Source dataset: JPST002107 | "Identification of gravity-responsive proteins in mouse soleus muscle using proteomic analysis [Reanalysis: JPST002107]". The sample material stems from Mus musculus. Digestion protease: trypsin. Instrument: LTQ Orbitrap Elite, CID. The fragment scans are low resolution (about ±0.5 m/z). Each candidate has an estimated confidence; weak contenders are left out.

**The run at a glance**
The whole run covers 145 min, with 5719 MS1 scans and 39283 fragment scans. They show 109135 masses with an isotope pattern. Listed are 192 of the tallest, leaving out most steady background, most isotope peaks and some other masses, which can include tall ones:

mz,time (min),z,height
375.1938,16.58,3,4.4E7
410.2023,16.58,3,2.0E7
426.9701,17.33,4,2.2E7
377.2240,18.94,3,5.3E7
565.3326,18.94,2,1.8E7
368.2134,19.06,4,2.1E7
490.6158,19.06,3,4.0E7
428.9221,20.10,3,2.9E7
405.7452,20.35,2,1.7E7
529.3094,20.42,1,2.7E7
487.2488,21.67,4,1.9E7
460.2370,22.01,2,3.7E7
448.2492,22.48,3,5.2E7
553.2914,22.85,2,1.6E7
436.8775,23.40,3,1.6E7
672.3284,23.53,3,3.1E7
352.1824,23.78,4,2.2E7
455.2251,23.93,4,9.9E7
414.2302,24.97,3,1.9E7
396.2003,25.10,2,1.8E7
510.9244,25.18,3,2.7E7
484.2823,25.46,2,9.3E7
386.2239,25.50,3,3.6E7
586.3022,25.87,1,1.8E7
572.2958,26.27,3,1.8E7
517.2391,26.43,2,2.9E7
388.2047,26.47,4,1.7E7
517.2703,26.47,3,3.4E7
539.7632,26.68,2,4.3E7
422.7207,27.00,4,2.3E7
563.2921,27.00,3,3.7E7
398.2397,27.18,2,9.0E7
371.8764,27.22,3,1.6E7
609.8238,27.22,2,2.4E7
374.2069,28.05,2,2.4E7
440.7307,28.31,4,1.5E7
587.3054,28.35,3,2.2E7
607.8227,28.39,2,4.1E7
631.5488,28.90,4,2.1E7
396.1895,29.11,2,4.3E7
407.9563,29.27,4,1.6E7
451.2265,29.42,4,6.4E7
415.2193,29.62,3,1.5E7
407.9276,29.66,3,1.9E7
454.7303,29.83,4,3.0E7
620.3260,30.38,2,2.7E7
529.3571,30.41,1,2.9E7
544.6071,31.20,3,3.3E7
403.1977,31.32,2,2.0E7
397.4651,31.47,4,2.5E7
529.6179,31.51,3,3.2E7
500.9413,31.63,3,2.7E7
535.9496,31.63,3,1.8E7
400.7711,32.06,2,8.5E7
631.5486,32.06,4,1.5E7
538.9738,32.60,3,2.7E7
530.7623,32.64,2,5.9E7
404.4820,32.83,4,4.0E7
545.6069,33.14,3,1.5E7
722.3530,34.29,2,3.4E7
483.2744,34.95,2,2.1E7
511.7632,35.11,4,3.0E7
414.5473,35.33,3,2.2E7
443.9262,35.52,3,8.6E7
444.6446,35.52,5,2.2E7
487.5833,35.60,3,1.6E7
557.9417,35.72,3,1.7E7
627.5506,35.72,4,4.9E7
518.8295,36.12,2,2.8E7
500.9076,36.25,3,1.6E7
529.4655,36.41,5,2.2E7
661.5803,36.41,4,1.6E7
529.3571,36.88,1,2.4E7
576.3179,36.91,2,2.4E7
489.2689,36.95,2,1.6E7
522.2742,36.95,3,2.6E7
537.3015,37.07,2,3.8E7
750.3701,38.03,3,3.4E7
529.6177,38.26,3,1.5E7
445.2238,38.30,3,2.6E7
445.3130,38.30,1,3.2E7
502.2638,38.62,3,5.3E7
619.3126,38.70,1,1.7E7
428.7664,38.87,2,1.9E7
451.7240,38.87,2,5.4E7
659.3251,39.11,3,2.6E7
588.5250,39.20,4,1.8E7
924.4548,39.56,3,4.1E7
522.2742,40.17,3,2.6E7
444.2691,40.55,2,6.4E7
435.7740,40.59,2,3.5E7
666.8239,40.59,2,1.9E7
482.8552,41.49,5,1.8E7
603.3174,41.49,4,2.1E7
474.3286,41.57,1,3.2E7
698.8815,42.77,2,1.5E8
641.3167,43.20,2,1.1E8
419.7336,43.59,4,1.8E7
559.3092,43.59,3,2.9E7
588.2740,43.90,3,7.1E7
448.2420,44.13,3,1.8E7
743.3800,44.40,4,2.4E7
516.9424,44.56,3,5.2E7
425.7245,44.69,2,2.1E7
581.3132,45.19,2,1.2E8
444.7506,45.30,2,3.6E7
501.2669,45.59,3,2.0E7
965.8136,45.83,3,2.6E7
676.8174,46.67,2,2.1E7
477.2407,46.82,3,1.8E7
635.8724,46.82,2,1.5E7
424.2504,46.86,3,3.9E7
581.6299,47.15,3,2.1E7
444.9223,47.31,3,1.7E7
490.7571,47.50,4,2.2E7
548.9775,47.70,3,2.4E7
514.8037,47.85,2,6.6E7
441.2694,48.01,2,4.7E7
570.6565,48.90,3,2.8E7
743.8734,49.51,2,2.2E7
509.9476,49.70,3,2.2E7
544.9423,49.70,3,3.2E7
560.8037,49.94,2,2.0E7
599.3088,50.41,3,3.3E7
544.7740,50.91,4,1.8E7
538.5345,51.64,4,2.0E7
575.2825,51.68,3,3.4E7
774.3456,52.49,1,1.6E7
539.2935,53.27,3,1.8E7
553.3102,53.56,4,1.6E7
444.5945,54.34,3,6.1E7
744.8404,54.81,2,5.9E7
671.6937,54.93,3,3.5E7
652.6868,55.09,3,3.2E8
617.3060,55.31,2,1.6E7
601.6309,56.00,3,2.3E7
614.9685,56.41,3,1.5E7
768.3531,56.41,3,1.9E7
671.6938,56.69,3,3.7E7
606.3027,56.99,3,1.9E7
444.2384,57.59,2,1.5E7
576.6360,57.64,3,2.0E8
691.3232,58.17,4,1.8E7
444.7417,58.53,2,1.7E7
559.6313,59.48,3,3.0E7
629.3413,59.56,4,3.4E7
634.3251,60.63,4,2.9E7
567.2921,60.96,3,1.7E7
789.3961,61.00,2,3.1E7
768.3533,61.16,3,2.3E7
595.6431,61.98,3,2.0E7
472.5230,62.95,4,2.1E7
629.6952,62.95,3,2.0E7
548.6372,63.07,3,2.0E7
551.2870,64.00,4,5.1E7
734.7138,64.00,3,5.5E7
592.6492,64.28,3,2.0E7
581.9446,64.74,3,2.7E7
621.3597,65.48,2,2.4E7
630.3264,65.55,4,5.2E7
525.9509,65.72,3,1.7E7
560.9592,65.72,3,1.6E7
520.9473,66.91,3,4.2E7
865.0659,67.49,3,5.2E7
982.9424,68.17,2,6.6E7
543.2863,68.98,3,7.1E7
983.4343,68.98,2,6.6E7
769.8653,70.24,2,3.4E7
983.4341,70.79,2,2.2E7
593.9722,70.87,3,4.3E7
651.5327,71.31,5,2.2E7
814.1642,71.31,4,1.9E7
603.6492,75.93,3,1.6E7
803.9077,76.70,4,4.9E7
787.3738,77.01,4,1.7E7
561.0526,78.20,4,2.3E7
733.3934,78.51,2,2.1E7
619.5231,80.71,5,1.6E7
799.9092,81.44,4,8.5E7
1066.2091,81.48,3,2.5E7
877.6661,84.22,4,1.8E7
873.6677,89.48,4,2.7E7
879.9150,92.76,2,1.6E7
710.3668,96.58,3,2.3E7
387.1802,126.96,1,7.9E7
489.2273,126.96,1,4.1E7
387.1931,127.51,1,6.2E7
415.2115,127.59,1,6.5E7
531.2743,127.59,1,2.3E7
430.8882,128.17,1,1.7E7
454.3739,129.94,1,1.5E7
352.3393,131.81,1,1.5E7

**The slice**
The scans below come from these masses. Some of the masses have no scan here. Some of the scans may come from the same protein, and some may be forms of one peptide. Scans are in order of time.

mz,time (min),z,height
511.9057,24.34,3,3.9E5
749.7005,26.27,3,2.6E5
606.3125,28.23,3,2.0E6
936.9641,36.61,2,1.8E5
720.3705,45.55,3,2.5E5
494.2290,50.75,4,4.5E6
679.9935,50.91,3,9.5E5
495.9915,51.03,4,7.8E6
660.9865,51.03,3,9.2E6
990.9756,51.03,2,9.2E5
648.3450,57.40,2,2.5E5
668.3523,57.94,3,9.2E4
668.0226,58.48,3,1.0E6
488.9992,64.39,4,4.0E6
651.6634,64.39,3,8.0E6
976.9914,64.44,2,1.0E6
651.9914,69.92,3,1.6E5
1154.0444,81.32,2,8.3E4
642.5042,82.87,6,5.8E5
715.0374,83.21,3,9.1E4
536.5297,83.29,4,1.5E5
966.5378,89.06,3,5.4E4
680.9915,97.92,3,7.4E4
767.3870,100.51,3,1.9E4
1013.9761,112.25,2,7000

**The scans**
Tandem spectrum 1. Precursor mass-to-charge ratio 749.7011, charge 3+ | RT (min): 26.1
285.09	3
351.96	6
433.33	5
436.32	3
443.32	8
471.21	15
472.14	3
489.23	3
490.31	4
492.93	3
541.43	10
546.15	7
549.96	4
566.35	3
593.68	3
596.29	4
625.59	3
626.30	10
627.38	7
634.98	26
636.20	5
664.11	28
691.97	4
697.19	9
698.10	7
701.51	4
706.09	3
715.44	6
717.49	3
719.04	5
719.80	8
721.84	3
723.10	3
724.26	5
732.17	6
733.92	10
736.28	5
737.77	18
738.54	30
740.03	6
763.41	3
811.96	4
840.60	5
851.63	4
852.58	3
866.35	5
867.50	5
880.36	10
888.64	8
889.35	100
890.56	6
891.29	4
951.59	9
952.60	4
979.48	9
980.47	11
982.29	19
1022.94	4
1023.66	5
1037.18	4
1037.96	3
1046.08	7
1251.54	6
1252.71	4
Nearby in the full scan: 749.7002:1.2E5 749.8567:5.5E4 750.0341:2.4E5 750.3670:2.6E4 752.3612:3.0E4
Peak identities: none
Top hit: no peptide assigned

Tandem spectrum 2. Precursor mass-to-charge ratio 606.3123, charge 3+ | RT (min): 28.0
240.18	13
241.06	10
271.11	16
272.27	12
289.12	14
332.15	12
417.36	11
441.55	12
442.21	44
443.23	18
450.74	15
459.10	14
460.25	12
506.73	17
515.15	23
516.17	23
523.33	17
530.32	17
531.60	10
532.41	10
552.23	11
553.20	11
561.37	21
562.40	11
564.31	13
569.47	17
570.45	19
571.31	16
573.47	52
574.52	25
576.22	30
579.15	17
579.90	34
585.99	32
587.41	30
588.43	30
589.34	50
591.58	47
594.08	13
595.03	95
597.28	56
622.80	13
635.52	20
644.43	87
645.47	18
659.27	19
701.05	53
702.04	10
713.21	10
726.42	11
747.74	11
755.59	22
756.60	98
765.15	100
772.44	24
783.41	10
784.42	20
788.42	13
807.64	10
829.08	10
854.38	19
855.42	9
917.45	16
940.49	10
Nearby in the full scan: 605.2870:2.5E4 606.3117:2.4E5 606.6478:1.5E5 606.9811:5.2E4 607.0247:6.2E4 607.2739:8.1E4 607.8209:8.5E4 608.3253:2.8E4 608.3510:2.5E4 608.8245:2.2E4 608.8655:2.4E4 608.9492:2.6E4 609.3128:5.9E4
Peak identities: 332.15 y2, 573.47 y4, 644.43 y5, 772.44 y6, 579.90 y9++, 701.05 y11++, 765.15 y12++, 829.08 y13++, 289.12 b2, 417.36 b3, 530.32 b4, 659.27 b5, 788.42 b6, 917.45 b7, 523.33 b8++, 587.41 b9++, 622.80 b10++, 442.21 y3-H2O, 271.11 b2-H2O, 443.23 y3-H2O isotope, 574.52 y4 isotope, 645.47 y5 isotope
Top hit: C(+57.02)KQLEEEQQALQK(+57.02)K (0.60); else C(+57.02)KQLEEEQQALQKK(+57.02) (0.10)

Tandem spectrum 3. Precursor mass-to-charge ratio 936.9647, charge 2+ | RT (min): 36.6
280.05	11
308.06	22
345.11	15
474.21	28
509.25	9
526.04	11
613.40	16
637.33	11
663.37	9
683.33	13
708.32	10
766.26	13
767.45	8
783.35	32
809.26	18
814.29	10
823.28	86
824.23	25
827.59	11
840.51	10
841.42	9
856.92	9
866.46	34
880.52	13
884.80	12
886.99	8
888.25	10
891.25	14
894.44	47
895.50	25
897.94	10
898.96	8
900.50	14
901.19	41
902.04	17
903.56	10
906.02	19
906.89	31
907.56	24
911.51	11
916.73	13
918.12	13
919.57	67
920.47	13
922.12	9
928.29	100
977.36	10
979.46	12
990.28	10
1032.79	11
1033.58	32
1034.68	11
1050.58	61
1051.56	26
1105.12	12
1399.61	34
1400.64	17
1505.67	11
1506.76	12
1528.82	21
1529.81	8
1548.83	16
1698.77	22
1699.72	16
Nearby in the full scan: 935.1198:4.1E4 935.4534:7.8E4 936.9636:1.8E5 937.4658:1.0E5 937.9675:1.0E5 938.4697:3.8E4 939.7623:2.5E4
Peak identities: 345.11 y3, 474.21 y4, 766.26 y6, 894.44 y7, 1050.58 y8, 526.04 y8++, 683.33 y11++, 783.35 y13++, 308.06 b2, 637.33 b5, 708.32 b6, 823.28 b7, 979.46 b8, 1399.61 b11, 1698.77 b14, 280.05 a2, 928.29 precursor-H2O++, 767.45 y6 isotope, 824.23 b7 isotope, 895.50 y7 isotope, 1051.56 y8 isotope, 1400.64 b11 isotope, 1699.72 b14 isotope
Top hit: H(+57.02)IAEEADRKYEEVAR (0.45); else (+57.02)-HIAEEADRKYEEVAR (0.25)

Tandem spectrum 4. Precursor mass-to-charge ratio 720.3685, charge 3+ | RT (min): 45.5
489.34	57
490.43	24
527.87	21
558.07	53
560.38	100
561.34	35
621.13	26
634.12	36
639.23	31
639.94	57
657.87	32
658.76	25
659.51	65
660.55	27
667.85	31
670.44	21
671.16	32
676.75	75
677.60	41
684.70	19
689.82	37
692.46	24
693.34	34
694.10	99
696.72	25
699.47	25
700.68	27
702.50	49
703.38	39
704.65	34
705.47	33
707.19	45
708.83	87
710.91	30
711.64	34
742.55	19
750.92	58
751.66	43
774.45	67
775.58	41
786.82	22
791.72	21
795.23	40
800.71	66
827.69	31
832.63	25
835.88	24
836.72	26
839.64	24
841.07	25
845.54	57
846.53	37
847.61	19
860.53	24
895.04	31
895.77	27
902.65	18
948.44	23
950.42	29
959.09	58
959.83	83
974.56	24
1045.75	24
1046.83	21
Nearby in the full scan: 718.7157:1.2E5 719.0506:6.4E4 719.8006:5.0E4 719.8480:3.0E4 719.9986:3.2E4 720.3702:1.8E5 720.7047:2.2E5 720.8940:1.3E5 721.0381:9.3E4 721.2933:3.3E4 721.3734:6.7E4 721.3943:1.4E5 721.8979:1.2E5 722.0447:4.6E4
Peak identities: 489.34 y4, 560.38 y5, 659.51 y6, 774.45 y7, 845.54 y8, 974.56 y9, 795.23 y15++, 895.04 y17++, 959.09 y18++, 699.47 b6, 558.07 b10++, 657.87 b12++, 693.34 b13++, 750.92 b14++, 800.71 b15++, 835.88 b16++, 490.43 y4 isotope, 561.34 y5 isotope, 660.55 y6 isotope, 775.58 y7 isotope, 846.53 y8 isotope
Top hit: LEQAEKKATDAEADVASLNR (0.99)

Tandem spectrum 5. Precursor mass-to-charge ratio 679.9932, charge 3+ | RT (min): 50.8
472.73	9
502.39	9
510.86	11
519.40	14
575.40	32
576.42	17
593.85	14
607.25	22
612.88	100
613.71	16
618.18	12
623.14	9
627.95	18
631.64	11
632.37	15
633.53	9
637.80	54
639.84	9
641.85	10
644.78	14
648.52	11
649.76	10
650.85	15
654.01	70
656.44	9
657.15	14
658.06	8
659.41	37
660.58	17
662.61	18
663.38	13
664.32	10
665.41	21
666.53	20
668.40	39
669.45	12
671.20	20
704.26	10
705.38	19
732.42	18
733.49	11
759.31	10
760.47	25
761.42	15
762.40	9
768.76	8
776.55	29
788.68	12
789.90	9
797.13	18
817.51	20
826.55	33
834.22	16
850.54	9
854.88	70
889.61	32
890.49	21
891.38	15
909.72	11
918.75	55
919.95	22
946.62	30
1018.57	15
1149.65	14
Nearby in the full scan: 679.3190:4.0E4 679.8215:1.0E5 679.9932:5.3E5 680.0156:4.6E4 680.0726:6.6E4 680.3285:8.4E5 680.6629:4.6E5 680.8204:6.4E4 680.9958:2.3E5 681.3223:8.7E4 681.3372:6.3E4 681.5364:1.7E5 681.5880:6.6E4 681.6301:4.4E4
Peak identities: 519.40 y4, 648.52 y5, 776.55 y6, 1018.57 y8, 732.42 y11++, 797.13 y12++, 854.88 y13++, 918.75 y14++, 612.88 y14+++, 510.86 b8++, 760.47 b12++, 946.62 b15++, 889.61 y7 or b7, 1149.65 y9 or b9
Top hit: AMKDEEK(+57.02)MELQEMQLK (0.35); else AMKDEEKM(+57.02)ELQEMQLK (0.10); else AMKDEE(+57.02)KMELQEMQLK (0.10); else AMKDE(+57.02)EKMELQEMQLK (0.05)

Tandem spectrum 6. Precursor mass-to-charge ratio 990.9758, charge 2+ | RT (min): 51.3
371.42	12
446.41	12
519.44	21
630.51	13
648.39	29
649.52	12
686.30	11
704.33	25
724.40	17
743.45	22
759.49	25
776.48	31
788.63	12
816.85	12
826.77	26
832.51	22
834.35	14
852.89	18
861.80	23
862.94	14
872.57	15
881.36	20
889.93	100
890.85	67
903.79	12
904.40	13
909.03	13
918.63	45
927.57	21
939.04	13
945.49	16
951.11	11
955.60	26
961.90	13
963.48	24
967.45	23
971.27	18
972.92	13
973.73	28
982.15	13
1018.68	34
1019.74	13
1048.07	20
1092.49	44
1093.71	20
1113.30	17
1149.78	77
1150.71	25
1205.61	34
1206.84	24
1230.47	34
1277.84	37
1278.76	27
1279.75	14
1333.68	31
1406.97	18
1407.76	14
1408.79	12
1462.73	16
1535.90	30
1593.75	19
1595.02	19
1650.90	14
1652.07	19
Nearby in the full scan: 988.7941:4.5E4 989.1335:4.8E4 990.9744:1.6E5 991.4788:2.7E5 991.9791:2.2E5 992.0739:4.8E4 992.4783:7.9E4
Peak identities: 519.44 y4, 648.39 y5, 776.48 y6, 1018.68 y8, 1149.78 y9, 1277.84 y10, 1535.90 y12, 1650.90 y13, 889.93 y14++, 955.60 y15++, 446.41 b4, 704.33 b6, 832.51 b7, 963.48 b8, 1092.49 b9, 1205.61 b10, 1333.68 b11, 1462.73 b12, 1593.75 b13, 872.57 y7-NH3, 686.30 b6-H2O, 945.49 b8-H2O, 759.49 y6-NH3 or y12-H2O++, 982.15 precursor-H2O++, 649.52 y5 isotope, 1019.74 y8 isotope, 1150.71 y9 isotope, 1278.76 y10 isotope
Top hit: AMKDEEKMELQEMQLK (0.99)

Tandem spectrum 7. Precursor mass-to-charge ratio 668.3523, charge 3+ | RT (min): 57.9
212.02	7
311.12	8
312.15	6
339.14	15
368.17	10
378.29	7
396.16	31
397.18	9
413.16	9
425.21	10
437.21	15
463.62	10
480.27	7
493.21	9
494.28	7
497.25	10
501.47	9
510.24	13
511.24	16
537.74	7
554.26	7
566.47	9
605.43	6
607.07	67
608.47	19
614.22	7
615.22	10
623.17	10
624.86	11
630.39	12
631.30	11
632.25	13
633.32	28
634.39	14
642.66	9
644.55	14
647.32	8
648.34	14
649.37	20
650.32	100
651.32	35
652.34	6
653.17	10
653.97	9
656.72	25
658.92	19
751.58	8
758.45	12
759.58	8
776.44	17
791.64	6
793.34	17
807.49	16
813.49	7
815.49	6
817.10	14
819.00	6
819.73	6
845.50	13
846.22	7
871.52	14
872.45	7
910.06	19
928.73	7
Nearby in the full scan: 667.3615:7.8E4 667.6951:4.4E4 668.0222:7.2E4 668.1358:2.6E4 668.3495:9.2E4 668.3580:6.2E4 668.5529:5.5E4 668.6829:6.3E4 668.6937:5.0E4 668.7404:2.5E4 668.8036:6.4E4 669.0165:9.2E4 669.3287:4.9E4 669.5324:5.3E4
Peak identities: 501.47 y4, 758.45 y6, 871.52 y7, 566.47 y9++, 817.10 y13++, 910.06 y14++, 607.07 y14+++, 615.22 b5, 623.17 b10++, 630.39 y5 or y10++
Top hit: ALK(+58.01)DEEKMELQEIQLK (0.70); else ALKDEEK(+58.01)MELQEIQLK (0.05)

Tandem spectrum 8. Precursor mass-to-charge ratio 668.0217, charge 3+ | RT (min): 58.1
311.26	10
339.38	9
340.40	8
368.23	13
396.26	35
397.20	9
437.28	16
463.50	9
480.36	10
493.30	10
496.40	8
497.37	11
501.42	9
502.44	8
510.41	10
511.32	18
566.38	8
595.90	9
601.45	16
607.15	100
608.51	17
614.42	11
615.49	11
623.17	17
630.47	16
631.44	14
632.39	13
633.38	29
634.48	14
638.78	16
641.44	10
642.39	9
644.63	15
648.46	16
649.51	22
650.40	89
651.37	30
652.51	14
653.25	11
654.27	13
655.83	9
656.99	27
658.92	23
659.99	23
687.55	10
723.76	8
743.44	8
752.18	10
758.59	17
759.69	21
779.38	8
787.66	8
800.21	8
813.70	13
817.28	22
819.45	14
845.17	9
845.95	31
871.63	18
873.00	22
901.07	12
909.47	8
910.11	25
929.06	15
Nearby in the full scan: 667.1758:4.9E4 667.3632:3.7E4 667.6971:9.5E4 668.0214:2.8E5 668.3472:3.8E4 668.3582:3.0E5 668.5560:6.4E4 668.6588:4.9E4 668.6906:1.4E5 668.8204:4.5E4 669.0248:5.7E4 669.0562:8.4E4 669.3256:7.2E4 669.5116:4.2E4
Peak identities: 501.42 y4, 758.59 y6, 759.69 y12++, 817.28 y13++, 909.47 y14++, 607.15 y14+++, 614.42 b5, 743.44 b6, 623.17 b10++, 630.47 y5 or y10++, 871.63 y7 or b7
Top hit: ALK(+57.02)DEEKMELQEIQLK (0.20); else ALKDEEKM(+57.02)ELQEIQLK (0.15); else ALKDEEK(+57.02)MELQEIQLK (0.10); else ALKDE(+57.02)EKMELQEIQLK (0.10)

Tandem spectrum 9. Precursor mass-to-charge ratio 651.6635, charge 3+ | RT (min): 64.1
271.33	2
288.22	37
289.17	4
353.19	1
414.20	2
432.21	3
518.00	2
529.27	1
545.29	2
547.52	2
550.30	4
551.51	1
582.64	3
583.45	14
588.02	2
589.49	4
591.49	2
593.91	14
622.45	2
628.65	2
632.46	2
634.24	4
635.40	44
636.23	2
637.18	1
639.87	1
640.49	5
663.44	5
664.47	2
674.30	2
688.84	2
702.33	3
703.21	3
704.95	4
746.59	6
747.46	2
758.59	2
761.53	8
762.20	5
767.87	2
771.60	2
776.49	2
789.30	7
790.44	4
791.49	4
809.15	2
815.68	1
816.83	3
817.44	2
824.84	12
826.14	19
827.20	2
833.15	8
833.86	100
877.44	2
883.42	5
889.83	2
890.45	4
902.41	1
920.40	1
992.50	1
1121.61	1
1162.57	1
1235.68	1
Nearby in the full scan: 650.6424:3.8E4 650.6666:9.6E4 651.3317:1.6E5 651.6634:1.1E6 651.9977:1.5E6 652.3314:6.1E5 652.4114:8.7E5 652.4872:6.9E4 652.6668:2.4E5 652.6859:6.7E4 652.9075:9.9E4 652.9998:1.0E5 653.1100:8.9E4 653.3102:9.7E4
Peak identities: 288.22 y2, 550.30 y4, 663.44 y5, 640.49 y10++, 704.95 y11++, 761.53 y12++, 826.14 y13++, 432.21 b4, 674.30 b6, 789.30 b7, 920.40 b8, 702.33 b12++, 833.86 b14++, 593.91 y14+++ or b15+++, 824.84 b14-NH3++ or b14-H2O++, 664.47 y5 isotope, 790.44 b7 isotope
Top hit: SSKELEDMNQKLFDLR (0.99)

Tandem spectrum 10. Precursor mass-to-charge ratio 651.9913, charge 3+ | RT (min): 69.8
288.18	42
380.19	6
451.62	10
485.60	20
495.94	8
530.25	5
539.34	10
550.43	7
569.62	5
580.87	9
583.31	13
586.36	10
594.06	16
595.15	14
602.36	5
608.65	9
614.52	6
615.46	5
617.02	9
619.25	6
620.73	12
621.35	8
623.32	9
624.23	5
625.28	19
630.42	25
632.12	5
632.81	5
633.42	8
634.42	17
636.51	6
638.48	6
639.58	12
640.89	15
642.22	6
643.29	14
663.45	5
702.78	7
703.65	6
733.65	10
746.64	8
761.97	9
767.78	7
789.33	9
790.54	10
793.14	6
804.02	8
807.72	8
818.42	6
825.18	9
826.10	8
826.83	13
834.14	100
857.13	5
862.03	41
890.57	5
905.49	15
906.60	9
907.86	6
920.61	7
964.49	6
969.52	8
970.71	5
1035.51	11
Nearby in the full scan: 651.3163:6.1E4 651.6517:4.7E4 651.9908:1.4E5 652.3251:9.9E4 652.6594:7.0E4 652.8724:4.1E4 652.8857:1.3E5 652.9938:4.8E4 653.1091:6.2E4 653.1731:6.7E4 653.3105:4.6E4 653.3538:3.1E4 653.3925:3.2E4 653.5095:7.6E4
Compared with scan 9, the neutral mass is about 0.98 Da heavier. The peaks in common include scan 9's b7, b12++, b14++, y2, y4, y5, y10++ and y12++.
Peak identities: 288.18 y2, 550.43 y4, 663.45 y5, 583.31 y9++, 640.89 y10++, 761.97 y12++, 826.83 y13++, 623.32 y15+++, 789.33 b7, 1035.51 b9, 702.78 b12++, 834.14 b14++, 594.06 b15+++ or y14+++
Top hit: SSKELEDMN(+0.98)QKLFDLR (0.70); else SSKELEDMNQ(+0.98)KLFDLR (0.25)

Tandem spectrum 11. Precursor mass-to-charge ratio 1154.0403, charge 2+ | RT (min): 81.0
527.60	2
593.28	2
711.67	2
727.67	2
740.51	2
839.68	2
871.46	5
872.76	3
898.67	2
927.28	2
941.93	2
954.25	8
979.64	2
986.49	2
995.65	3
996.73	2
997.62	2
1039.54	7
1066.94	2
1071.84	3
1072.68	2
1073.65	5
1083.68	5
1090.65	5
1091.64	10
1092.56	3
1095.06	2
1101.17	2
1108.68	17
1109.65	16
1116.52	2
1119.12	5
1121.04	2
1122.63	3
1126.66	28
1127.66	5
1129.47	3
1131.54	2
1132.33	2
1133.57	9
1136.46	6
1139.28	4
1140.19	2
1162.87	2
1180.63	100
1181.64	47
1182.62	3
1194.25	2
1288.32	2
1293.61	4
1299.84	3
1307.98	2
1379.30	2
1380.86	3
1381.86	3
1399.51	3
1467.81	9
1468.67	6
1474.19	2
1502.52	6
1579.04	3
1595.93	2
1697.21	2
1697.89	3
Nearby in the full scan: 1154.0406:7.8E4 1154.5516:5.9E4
Peak identities: 740.51 y5, 871.46 y6, 986.49 y7, 1083.68 y8, 1180.63 y9, 1293.61 y10, 1380.86 y11, 1467.81 y12, 954.25 y16++, 1039.54 y18++, 1126.66 b11, 995.65 b10-H2O, 1108.68 b11-H2O, 898.67 a9, 996.73 b10-H2O isotope, 1127.66 b11 isotope, 1181.64 y9 isotope, 1381.86 y11 isotope, 1468.67 y12 isotope
Top hit: LDGNPLTQSSLPPDMYEC(+57.02)LR picked at isotope +1 (0.90)

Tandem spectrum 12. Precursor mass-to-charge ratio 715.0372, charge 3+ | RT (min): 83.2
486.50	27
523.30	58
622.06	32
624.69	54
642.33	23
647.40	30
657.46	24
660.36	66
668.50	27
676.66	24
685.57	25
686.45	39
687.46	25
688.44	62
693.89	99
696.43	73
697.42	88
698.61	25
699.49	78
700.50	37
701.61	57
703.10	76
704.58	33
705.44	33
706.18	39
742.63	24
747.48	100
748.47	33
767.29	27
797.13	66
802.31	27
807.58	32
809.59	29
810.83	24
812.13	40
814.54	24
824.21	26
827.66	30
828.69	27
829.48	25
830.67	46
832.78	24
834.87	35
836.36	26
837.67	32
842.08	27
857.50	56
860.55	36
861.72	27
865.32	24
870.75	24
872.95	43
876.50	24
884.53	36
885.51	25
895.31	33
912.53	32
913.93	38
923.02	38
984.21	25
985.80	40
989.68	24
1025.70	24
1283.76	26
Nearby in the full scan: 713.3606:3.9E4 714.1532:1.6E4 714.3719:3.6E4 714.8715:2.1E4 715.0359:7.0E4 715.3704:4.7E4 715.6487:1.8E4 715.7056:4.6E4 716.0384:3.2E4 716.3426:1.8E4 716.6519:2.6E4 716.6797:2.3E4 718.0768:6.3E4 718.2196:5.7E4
Peak identities: 523.30 y4, 660.36 y5, 747.48 y6, 860.55 y7, 989.68 y8, 668.50 b6, 912.53 b8, 1025.70 b9, 1283.76 b11, 742.63 b13++, 884.53 b15++, 657.46 b17+++, 642.33 b11++ or y5-H2O, 748.47 y6 isotope
Top hit: VSIPRDIMIEELSHFSNR (0.99)

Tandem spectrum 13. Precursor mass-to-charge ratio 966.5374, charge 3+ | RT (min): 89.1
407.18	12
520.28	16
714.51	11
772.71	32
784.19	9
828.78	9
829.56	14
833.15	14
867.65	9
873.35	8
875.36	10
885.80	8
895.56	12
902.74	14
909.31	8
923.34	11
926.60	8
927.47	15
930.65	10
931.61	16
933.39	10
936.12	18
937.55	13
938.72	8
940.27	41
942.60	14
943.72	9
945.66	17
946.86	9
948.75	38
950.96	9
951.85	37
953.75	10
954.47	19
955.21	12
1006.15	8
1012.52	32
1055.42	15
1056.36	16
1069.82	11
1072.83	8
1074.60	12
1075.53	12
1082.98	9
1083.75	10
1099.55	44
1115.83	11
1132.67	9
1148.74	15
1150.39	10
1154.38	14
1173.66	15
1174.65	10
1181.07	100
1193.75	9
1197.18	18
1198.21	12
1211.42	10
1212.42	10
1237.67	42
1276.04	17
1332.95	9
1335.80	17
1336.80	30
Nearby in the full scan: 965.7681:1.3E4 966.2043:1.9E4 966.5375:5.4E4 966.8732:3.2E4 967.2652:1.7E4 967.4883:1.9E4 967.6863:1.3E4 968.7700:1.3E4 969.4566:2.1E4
Peak identities: 714.51 y6, 829.56 y7, 1075.53 y9, 772.71 y13++, 885.80 y15++, 1012.52 y18++, 1099.55 y20++, 1181.07 y21++, 1237.67 y22++, 1148.74 b21++, 407.18 b4-NH3, 520.28 b5-NH3, 954.47 b9-NH3 or y17-H2O++
Top hit: QPVVIYSSPGVILPKQDFVDLQGQLR picked at isotope +1 (0.90); else QPVVIYSSPGVILPKQ(+0.98)DFVDLQGQLR (0.10)

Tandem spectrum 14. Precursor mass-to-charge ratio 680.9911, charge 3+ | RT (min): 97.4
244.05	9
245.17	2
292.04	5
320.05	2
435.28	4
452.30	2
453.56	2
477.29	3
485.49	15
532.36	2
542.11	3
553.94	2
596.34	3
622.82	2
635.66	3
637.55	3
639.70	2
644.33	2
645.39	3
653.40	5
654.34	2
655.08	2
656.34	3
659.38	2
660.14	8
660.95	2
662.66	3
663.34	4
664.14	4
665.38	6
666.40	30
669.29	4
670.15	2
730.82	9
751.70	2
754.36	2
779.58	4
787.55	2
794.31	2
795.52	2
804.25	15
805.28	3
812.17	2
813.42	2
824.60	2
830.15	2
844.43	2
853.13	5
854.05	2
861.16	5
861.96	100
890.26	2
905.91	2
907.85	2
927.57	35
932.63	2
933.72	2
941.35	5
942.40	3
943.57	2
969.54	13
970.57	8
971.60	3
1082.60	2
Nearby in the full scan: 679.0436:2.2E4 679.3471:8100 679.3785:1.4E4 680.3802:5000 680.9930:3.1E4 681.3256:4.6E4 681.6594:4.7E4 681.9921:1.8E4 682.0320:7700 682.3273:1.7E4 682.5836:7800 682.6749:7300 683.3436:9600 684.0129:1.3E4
Peak identities: 969.54 y8, 485.49 y8++, 1082.60 y9, 730.82 y12++, 804.25 y13++, 435.28 b3, 779.58 b12++, 794.31 b6-H2O, 941.35 b7-H2O, 942.40 b7-H2O isotope, 970.57 y8 isotope
Top hit: (+57.02)-MMDFETFLPM(+15.99)LQHISK (0.30)

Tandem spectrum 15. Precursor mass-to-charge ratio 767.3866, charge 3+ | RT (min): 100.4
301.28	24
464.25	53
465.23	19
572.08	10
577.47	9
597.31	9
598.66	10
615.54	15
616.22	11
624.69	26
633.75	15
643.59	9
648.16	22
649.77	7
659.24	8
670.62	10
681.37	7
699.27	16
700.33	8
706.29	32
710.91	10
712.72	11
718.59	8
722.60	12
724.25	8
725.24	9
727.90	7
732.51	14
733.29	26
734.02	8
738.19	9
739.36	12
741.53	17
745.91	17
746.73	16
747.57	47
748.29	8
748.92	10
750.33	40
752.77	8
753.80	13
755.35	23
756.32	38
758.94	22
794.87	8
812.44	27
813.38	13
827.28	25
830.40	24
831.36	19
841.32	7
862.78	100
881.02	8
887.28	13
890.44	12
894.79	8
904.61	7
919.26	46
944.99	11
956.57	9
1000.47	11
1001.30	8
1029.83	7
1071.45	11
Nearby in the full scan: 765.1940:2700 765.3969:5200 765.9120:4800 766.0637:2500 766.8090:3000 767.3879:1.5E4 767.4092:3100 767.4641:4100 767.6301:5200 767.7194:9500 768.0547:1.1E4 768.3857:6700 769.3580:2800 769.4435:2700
Peak identities: none
Top hit: none found

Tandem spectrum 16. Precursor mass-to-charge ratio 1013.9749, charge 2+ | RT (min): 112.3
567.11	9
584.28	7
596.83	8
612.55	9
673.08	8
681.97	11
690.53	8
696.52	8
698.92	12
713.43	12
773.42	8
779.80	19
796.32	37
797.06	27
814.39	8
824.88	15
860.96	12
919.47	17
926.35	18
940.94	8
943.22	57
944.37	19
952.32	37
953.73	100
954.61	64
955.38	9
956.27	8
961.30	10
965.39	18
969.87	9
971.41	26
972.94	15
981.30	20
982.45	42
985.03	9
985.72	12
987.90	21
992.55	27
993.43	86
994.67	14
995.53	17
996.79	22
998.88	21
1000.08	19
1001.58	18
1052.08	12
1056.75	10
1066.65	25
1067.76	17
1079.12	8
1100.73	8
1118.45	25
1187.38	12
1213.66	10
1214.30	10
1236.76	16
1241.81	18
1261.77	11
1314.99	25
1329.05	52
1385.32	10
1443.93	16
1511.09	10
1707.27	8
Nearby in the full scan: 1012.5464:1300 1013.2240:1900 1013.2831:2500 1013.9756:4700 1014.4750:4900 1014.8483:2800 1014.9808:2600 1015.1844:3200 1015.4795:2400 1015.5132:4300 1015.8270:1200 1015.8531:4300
Peak identities: 612.55 y5, 953.73 y8, 1066.65 y9, 1213.66 y10, 1314.99 y11, 1443.93 y12, 584.28 b4, 713.43 b5, 814.39 b6, 961.30 b7, 796.32 y13++ or b6-H2O, 954.61 y8 isotope, 1067.76 y9 isotope
Top hit: (+43.01)-MM(+15.99)DFETFLPMLQHISK (0.45); else (+43.01)-M(+15.99)MDFETFLPMLQHISK (0.35)

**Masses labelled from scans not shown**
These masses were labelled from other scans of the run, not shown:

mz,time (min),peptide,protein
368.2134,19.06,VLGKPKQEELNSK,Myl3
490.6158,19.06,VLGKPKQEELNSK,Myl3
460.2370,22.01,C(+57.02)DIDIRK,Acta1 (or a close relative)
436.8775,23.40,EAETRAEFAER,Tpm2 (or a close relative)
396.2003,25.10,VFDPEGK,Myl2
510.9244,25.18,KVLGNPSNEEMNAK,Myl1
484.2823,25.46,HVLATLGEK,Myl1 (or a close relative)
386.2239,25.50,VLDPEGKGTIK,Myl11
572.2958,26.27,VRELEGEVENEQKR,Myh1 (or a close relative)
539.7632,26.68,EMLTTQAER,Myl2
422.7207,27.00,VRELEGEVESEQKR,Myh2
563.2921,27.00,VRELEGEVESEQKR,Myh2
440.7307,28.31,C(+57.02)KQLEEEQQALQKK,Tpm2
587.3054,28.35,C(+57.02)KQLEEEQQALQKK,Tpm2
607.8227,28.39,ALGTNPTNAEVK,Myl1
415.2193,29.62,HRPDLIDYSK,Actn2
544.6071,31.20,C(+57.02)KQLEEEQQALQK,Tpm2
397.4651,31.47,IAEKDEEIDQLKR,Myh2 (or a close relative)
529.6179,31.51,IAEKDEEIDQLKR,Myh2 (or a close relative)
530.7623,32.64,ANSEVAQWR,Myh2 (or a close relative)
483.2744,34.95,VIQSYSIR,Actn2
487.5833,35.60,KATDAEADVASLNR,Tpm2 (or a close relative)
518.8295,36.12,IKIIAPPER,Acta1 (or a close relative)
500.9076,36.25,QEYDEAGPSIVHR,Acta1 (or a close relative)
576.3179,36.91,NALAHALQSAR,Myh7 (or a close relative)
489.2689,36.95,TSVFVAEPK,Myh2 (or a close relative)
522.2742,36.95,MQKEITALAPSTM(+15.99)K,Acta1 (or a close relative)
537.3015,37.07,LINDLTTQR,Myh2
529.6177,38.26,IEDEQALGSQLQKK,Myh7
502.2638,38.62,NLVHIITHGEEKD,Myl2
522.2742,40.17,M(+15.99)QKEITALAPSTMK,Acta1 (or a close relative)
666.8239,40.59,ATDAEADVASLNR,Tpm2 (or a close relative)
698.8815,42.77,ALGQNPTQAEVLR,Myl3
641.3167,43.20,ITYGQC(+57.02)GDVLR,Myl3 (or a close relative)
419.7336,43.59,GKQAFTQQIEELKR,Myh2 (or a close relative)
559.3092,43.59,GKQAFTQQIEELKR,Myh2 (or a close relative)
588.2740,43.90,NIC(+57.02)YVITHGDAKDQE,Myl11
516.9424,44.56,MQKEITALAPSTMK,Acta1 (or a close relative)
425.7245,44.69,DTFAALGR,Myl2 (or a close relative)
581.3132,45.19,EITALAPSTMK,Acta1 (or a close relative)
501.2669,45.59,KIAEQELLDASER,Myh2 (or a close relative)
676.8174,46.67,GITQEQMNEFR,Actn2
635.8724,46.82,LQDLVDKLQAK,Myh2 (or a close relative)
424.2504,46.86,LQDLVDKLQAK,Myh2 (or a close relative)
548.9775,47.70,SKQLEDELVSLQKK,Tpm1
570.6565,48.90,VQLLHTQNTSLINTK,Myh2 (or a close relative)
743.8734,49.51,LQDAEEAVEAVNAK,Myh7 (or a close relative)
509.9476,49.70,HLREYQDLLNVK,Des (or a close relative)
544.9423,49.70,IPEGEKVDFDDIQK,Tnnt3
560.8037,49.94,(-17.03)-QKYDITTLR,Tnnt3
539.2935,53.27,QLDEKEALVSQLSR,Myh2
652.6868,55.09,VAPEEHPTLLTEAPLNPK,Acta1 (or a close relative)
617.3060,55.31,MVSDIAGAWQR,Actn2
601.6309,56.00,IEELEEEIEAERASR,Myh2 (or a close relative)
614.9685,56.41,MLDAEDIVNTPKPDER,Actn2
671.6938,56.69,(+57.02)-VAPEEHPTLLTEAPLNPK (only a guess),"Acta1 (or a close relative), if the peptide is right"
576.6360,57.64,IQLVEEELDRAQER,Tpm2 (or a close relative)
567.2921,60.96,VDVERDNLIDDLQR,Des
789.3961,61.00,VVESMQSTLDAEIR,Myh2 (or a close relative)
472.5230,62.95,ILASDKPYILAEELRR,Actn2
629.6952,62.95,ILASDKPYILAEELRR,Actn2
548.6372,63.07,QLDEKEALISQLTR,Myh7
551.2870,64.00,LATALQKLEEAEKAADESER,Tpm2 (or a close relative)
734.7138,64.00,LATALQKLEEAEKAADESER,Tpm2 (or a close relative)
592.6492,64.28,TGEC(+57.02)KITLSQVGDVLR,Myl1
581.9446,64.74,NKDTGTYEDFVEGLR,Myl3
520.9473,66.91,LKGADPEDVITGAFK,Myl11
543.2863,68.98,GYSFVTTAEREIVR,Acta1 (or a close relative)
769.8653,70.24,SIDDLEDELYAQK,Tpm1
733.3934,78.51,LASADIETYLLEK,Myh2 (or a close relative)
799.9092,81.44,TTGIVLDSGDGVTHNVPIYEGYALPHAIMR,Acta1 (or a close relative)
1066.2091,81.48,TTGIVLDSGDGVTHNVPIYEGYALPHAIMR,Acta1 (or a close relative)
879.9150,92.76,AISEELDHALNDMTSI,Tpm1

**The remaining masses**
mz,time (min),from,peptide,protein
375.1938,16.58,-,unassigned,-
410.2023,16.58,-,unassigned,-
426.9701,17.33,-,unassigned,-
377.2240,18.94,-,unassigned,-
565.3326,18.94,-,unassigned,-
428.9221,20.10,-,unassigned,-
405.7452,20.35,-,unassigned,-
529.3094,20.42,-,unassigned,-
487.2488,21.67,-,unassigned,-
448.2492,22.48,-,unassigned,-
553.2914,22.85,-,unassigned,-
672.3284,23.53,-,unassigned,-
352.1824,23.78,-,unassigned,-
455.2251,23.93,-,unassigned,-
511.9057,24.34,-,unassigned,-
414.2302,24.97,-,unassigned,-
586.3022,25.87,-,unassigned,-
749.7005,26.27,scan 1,unassigned,-
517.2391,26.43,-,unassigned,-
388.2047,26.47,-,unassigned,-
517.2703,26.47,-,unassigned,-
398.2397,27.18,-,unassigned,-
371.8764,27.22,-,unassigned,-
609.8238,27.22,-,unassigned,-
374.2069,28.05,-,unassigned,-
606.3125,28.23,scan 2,C(+57.02)KQLEEEQQALQK(+57.02)K (uncertain),"Tpm2, if the peptide is right"
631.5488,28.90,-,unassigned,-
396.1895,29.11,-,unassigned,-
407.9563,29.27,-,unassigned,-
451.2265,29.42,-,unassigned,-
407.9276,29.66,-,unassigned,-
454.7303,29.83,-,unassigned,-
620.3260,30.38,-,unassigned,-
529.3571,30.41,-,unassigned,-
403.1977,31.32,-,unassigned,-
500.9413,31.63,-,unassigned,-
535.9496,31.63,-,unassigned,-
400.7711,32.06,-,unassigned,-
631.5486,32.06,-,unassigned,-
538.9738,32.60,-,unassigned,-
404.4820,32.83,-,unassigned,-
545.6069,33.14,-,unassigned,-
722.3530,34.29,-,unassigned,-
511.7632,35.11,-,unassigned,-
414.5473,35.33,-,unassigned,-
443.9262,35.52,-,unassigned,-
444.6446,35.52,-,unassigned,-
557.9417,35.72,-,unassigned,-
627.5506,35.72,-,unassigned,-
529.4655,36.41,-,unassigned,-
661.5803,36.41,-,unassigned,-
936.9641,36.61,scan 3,H(+57.02)IAEEADRKYEEVAR (only a guess),"Tpm3, if the peptide is right"
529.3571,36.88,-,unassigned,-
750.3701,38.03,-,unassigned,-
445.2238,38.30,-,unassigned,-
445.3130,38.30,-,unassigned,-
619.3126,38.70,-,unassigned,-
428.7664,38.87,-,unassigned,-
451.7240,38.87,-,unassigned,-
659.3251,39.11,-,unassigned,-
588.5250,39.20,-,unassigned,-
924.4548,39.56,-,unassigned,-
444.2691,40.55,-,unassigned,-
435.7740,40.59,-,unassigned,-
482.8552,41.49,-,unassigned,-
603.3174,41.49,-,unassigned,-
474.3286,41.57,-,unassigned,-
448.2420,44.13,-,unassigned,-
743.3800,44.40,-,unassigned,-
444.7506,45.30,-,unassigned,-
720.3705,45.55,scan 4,LEQAEKKATDAEADVASLNR,Tpm2
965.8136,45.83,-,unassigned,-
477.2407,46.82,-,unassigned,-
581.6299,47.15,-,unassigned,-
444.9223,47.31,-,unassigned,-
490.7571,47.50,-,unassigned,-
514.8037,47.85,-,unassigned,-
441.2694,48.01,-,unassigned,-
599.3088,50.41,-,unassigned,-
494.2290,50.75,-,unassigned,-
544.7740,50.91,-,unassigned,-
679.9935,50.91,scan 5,AMKDEEK(+57.02)MELQEMQLK (only a guess),"Tpm2, if the peptide is right"
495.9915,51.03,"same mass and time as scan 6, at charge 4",AMKDEEKMELQEMQLK,Tpm2
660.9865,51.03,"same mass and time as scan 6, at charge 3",AMKDEEKMELQEMQLK,Tpm2
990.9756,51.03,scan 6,AMKDEEKMELQEMQLK,Tpm2
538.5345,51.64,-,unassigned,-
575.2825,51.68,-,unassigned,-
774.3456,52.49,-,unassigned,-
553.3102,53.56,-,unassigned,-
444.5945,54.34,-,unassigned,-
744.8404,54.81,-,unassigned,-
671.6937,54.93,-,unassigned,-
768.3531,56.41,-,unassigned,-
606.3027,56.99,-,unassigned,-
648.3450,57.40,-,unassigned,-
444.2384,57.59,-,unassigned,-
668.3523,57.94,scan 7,ALK(+58.01)DEEKMELQEIQLK (uncertain),"Tpm3, if the peptide is right"
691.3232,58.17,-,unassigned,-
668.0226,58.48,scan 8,ALK(+57.02)DEEKMELQEIQLK (only a guess),"Tpm3, if the peptide is right"
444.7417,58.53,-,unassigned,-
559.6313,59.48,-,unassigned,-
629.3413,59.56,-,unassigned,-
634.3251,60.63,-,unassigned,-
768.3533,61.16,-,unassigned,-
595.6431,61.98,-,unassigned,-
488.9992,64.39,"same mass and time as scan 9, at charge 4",SSKELEDMNQKLFDLR,Tnni2
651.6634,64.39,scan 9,SSKELEDMNQKLFDLR,Tnni2
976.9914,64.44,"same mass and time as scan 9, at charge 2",SSKELEDMNQKLFDLR,Tnni2
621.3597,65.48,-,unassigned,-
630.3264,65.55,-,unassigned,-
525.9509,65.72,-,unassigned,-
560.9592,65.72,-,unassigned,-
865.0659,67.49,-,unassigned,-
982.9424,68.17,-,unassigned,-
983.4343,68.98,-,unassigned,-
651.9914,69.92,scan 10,SSKELEDMN(+0.98)QKLFDLR (site uncertain),Tnni2
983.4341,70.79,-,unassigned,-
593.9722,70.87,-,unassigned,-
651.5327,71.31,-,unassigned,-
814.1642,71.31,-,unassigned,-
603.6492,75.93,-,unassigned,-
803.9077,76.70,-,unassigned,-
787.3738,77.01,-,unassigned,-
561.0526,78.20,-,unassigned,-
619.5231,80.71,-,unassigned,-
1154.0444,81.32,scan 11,LDGNPLTQSSLPPDMYEC(+57.02)LR picked at isotope +1,Lum
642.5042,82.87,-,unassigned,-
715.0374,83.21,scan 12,VSIPRDIMIEELSHFSNR,Myoz2
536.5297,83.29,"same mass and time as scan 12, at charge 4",VSIPRDIMIEELSHFSNR,Myoz2
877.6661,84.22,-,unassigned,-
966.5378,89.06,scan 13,QPVVIYSSPGVILPKQDFVDLQGQLR picked at isotope +1,Crat
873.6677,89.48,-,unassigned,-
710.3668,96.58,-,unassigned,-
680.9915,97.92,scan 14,(+57.02)-MMDFETFLPM(+15.99)LQHISK (only a guess),"Myl3, if the peptide is right"
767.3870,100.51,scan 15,unassigned,-
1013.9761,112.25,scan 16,(+43.01)-MM(+15.99)DFETFLPMLQHISK (only a guess),"Myl3, if the peptide is right"
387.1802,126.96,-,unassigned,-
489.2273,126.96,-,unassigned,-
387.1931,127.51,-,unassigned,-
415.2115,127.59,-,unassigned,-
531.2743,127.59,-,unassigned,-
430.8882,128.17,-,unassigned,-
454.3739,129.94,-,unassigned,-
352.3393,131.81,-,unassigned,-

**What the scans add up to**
- Scans 4 and 6: 2 peptides of Tropomyosin beta chain (Tpm2, P58774). These scans cover residues 71-90 and 134-149 of its 284 residues. Scans 2 and 5 may belong here too.